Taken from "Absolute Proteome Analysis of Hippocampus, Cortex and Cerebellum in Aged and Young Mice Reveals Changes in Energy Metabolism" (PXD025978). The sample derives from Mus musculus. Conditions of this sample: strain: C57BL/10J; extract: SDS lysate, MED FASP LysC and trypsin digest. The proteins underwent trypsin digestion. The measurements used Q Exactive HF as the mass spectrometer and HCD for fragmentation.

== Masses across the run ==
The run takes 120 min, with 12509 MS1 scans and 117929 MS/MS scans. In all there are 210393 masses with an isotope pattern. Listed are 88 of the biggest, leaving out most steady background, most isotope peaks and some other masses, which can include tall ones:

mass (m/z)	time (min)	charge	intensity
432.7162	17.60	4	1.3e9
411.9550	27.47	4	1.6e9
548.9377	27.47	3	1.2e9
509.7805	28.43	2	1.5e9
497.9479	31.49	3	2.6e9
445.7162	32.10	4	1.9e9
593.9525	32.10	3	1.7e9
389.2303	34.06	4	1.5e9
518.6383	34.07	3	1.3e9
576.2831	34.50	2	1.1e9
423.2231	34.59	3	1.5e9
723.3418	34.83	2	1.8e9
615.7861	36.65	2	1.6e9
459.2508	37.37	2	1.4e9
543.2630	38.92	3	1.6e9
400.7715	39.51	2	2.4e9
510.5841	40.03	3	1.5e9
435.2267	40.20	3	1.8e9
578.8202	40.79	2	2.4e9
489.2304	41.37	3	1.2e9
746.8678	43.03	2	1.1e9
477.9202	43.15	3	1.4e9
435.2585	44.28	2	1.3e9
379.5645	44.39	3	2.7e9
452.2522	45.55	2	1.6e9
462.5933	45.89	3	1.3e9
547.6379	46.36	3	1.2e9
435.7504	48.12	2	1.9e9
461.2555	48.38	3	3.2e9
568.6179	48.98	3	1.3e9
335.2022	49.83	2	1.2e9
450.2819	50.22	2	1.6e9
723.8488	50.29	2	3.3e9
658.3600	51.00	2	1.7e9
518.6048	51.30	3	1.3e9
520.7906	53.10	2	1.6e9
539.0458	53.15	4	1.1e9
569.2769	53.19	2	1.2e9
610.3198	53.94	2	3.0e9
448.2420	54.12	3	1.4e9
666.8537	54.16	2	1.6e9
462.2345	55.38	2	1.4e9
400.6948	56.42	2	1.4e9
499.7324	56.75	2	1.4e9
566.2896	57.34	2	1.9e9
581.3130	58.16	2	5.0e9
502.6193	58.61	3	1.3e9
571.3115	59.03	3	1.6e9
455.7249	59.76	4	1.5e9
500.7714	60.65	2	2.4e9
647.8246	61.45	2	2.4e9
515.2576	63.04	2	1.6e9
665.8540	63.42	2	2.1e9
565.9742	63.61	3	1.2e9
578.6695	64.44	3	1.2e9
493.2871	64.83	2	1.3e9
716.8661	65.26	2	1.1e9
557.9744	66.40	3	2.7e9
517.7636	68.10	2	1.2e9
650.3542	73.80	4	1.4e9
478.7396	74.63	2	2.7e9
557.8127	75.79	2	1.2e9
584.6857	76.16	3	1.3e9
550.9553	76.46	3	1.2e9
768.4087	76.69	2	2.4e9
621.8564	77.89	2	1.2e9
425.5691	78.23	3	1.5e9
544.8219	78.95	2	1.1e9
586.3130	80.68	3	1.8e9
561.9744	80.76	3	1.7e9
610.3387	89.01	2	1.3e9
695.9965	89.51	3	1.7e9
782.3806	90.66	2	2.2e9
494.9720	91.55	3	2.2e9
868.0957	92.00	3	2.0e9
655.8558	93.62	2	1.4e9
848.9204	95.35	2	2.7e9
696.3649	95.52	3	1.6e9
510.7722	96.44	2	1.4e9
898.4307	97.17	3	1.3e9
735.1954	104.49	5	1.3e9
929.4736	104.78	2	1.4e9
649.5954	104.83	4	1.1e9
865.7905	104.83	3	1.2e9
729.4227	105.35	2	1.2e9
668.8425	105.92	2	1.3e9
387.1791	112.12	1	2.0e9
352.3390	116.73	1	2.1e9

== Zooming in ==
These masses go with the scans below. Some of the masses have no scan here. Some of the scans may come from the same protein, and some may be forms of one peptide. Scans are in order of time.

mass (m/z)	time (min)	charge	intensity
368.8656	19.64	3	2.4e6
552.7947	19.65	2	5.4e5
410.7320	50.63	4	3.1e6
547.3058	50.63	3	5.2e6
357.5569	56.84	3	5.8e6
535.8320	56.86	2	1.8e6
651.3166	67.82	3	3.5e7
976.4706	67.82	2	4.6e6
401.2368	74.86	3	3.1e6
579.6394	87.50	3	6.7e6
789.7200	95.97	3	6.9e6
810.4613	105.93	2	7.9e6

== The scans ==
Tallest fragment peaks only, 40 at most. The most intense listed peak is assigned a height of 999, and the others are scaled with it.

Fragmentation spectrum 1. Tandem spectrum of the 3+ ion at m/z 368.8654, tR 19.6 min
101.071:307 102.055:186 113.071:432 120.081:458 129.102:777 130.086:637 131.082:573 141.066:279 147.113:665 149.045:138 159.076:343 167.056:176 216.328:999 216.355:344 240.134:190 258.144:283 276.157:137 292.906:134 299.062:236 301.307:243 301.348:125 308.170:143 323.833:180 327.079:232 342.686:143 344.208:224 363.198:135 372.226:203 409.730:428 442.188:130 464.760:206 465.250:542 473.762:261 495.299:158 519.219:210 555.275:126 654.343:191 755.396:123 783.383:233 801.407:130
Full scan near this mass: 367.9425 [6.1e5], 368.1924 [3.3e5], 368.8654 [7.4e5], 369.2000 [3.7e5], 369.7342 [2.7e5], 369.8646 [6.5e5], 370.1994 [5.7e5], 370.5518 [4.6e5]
Ion assignments:
101.071 Q immonium
102.055 E immonium
129.102 y1-18
130.086 y1-17
131.082 a2
141.066 b2-18
147.113 y1
159.076 b2
258.144 y2-18
276.157 y2
409.730 y7^2
464.760 y8-18^2
465.250 y8-17^2
473.762 y8^2
Putative peptide: GTQCARIVEK, probability 0.90

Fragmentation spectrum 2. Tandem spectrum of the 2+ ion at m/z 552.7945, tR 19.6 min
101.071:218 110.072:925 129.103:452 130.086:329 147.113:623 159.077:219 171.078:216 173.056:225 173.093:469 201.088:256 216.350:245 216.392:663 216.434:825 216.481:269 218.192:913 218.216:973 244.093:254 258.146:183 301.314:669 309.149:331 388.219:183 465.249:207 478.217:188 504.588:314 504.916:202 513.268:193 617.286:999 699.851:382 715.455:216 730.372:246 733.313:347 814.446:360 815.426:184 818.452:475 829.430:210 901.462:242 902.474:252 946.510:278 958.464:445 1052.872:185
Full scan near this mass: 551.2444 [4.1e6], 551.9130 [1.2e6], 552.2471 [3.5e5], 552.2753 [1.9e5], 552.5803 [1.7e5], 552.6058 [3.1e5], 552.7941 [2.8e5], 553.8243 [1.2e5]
Ion assignments:
101.071 Q immonium
129.103 y1-18
130.086 y1-17
147.113 y1
159.077 b2
258.146 y2-18
309.149 b6^2
465.249 y8-17^2
617.286 b6
715.455 y6
730.372 b7
818.452 y7
829.430 b8
946.510 y8
958.464 b9
Putative peptide: GTQCARIVEK, probability 0.99

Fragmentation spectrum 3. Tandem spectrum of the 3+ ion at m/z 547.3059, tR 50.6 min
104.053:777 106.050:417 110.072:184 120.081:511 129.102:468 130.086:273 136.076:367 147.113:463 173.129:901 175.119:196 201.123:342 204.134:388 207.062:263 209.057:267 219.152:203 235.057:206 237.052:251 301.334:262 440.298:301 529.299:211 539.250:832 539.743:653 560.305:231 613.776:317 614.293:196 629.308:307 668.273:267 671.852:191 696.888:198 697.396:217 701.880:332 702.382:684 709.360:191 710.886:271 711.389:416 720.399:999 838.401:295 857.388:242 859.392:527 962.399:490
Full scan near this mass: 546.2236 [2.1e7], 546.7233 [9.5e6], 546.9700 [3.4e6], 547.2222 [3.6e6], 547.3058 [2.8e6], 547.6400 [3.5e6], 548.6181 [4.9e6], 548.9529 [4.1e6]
Ion assignments:
104.053 M immonium
110.072 H immonium
173.129 a2
175.119 y1
201.123 b2
711.389 y12-18^2
720.399 y12^2
Putative peptide: TVSAMQHVLQRTIR, probability 0.60

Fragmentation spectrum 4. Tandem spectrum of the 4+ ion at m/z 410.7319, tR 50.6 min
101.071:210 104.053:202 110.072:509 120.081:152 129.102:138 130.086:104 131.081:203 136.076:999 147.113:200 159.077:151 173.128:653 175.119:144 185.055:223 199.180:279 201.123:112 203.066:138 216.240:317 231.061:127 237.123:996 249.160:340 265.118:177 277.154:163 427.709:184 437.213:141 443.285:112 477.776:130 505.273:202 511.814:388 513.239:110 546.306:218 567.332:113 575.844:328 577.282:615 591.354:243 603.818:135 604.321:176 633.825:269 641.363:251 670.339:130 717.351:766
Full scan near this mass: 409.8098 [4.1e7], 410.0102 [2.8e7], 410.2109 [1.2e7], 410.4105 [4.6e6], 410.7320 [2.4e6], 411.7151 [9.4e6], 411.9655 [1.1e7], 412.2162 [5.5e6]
Ion assignments:
101.071 Q immonium
104.053 M immonium
110.072 H immonium
173.128 a2
175.119 y1
201.123 b2
427.709 b8^2
443.285 y7^2
511.814 y8^2
567.332 y9-17^2
575.844 y9^2
641.363 y10^2
Putative peptide: TVSAMQHVLQRTIR, probability 0.99

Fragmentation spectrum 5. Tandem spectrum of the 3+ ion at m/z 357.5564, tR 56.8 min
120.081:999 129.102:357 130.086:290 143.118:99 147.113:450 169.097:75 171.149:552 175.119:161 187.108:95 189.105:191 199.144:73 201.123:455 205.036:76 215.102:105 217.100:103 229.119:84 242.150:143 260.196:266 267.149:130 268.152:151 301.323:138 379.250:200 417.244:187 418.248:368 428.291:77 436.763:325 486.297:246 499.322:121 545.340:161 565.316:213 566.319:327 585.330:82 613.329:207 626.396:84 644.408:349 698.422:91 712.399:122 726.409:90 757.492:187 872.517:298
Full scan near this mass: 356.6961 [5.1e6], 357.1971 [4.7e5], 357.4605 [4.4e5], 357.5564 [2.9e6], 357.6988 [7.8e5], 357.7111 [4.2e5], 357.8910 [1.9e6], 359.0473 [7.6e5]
Ion assignments:
129.102 y1-18
130.086 y1-17
147.113 y1
171.149 a2
199.144 b2
260.196 y2
379.250 y6^2
436.763 y7^2
486.297 y8^2
545.340 y4
626.396 y5-18
644.408 y5
757.492 y6
872.517 y7
Putative peptide: VVDIVRELK, probability 0.99

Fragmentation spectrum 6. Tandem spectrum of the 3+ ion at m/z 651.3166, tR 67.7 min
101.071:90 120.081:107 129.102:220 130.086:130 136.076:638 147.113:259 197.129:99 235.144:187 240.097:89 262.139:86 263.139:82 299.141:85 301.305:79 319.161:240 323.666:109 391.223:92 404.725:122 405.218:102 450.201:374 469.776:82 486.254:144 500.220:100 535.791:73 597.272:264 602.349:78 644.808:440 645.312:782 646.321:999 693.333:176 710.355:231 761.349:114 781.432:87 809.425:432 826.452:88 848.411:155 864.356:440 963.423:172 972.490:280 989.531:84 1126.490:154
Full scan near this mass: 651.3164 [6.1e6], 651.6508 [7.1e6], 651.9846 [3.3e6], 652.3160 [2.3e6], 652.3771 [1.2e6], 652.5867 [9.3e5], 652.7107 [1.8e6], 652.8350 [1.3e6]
Ion assignments:
101.071 a1
129.102 y1-18
130.086 y1-17
136.076 Y immonium
147.113 y1
197.129 internal-PV
235.144 internal-VY-28
240.097 b2-17
262.139 y2
263.139 internal-VY
299.141 b5-17^2
319.161 y3
323.666 y6^2
404.725 b7-18^2
405.218 b7-17^2
450.201 y4
486.254 b8-18^2
500.220 internal-PVMGD
535.791 b9-18^2
597.272 b5-17
644.808 b11-18^2
645.312 prec-18^3
646.321 y6
693.333 b12-18^2
710.355 b6-17
761.349 y7
809.425 b7-17
826.452 b7
848.411 y15^2
864.356 y8
963.423 y9
972.490 b8-17
1126.490 y10
Putative peptide: QQNSRLVYVCDPVMGDK, probability 0.99

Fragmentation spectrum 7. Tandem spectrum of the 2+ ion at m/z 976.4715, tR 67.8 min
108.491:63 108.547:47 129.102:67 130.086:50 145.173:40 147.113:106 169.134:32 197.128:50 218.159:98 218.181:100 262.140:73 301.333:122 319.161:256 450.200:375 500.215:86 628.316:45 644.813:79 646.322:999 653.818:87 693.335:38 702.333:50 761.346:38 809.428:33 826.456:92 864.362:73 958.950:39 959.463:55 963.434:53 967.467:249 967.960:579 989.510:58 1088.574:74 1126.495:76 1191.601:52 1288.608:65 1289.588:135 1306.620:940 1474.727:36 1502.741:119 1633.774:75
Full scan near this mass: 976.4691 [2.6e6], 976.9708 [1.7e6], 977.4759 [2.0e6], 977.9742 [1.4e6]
Same neutral mass as scan 6, in a different charge state and at about the same time. The peaks in common include that scan's y2, y3, y4, y6, y7, y8, y9 and y10.
Ion assignments:
129.102 y1-18
130.086 y1-17
147.113 y1
169.134 internal-PV-28
197.128 internal-PV
262.140 y2
319.161 y3
450.200 y4
500.215 internal-PVMGD
628.316 y6-18
644.813 b11-18^2
646.322 y6
653.818 b11^2
693.335 b12-18^2
702.333 b12^2
761.346 y7
809.428 b7-17
826.456 b7
864.362 y8
963.434 y9
967.467 prec-18^2
967.960 prec-17^2
989.510 b8
1088.574 b9
1126.495 y10
1191.601 b10
1288.608 b11-18
1289.588 b11-17
1306.620 b11
1502.741 b13
1633.774 b14
Putative peptide: QQNSRLVYVCDPVMGDK, probability 0.99

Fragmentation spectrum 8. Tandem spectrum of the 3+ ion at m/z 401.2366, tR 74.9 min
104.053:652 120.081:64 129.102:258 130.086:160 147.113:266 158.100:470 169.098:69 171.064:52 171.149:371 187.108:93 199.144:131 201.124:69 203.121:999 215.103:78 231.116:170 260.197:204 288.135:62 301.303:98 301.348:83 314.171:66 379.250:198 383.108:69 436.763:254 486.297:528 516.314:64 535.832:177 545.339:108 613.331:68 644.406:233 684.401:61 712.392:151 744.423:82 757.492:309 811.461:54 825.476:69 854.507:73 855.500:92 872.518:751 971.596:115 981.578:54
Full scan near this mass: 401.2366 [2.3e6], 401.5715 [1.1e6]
Compared with scan 5, the neutral mass is about 131.04 Da heavier. Recurring here: that scan's y2, y4, y5, y6, y6^2, y7, y7^2 and y8^2.
Ion assignments:
104.053 M immonium
129.102 y1-18
130.086 y1-17
147.113 y1
171.149 internal-VV-28
187.108 internal-VD-28
199.144 internal-VV
203.121 a2
215.103 internal-VD
231.116 b2
260.197 y2
314.171 internal-VVD
379.250 y6^2
436.763 y7^2
486.297 y8^2
535.832 y9^2
545.339 y4
644.406 y5
757.492 y6
854.507 y7-18
855.500 y7-17
872.518 y7
971.596 y8
Putative peptide: MVVDIVRELK, probability 0.99

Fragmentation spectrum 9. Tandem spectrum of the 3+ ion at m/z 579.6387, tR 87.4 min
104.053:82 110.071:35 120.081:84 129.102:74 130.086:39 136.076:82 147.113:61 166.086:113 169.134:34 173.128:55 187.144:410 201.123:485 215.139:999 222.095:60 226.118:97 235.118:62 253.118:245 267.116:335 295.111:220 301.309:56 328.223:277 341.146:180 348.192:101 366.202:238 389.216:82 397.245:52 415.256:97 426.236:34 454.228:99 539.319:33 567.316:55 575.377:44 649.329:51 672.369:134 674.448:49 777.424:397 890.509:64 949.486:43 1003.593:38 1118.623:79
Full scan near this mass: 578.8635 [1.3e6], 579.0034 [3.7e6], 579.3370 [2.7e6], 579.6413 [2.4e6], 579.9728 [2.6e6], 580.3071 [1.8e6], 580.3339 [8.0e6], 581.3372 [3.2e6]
Ion assignments:
104.053 M immonium
129.102 y1-18
130.086 y1-17
136.076 Y immonium
147.113 y1
267.116 a2
295.111 b2
341.146 internal-PQD
389.216 y6^2
454.228 internal-PQDL
567.316 internal-PQDLL
672.369 y11^2
777.424 y6
890.509 y7
1003.593 y8
1118.623 y9
Putative peptide: MYVPQDLLPVYRDK, probability 0.99

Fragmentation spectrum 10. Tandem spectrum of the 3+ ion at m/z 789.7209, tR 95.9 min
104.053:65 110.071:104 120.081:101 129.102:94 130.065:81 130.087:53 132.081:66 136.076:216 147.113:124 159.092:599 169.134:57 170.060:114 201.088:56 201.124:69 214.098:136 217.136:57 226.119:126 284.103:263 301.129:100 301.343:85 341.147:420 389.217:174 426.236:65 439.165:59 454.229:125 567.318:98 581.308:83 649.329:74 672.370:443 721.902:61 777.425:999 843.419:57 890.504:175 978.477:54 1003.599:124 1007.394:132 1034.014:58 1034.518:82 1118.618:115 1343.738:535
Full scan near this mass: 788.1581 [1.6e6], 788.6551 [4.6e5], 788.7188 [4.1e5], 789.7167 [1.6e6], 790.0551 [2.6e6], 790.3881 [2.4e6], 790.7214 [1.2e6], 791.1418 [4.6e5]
Relative to scan 9, this peptide measures about 630.25 Da heavier. Recurring here: scan 9's y1, y6, y6^2, y7, y8, y9 and y11^2.
Ion assignments:
104.053 M immonium
129.102 y1-18
130.087 y1-17
136.076 Y immonium
147.113 y1
159.092 W immonium
226.119 internal-PQ
284.103 b2-17
301.129 b2
341.147 internal-PQD
389.217 y6^2
439.165 internal-GSMY
454.229 internal-PQDL
581.308 y4
672.370 y11^2
721.902 y12^2
777.425 y6
890.504 y7
1003.599 y8
1007.394 b9-17
1034.014 y18^2
1034.518 y18^2 iso1
1118.618 y9
1343.738 y11
Putative peptide: WNGEGSMYVPQDLLPVYRDK, probability 0.90

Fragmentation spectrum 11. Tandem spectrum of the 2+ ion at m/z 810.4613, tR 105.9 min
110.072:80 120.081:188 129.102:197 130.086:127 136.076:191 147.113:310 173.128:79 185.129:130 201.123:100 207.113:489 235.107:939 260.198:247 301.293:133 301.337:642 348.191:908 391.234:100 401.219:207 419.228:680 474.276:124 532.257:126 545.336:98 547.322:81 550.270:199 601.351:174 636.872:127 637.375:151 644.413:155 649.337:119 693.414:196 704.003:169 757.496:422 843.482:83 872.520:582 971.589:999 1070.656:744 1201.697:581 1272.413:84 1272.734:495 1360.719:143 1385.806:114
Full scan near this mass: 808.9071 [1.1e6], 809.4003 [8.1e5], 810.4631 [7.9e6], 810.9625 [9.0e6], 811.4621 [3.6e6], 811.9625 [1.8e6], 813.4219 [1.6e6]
Relative to scan 8, this peptide measures about 418.22 Da heavier. Shared peaks include scan 8's y1, y2, y4, y5, y6, y7 and y8. Shifted by that mass: that scan's b2 to 649.337 (b6 here).
Ion assignments:
120.081 F immonium
129.102 y1-18
130.086 y1-17
147.113 y1
185.129 internal-LA
207.113 a2
235.107 b2
260.198 y2
348.191 b3
391.234 a4
401.219 b4-18
419.228 b4
532.257 b5-18
545.336 y4
550.270 b5
601.351 y10^2
636.872 y11^2
637.375 y11^2 iso1
644.413 y5
649.337 b6
693.414 y12^2
757.496 y6
872.520 y7
971.589 y8
1070.656 y9
1201.697 y10
1272.734 y11
1360.719 b12
1385.806 y12
Putative peptide: SFLAMVVDIVRELK, probability 0.99

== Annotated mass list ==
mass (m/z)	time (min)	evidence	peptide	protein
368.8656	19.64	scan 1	GTQCARIVEK	Cmpk1
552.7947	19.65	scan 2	GTQCARIVEK	Cmpk1
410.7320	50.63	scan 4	TVSAMQHVLQRTIR	Pdxk
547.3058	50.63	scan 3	TVSAMQHVLQRTIR (uncertain)	Pdxk, if the peptide is right
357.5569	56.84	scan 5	VVDIVRELK	Pdxk
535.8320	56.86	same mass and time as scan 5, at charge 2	VVDIVRELK	Pdxk
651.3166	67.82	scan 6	QQNSRLVYVCDPVMGDK	Pdxk
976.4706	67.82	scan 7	QQNSRLVYVCDPVMGDK	Pdxk
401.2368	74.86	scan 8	MVVDIVRELK	Pdxk
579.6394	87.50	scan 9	MYVPQDLLPVYRDK	Pdxk
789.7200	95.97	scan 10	WNGEGSMYVPQDLLPVYRDK	Pdxk
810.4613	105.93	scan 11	SFLAMVVDIVRELK	Pdxk

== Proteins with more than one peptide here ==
- Scans 4, 5, 6, 7, 8, 9, 10 and 11: 7 peptides of Pyridoxal kinase (Pdxk, Q8K183). These scans cover residues 89-139 and 259-272 of its 312 residues. Scan 3 may belong here too.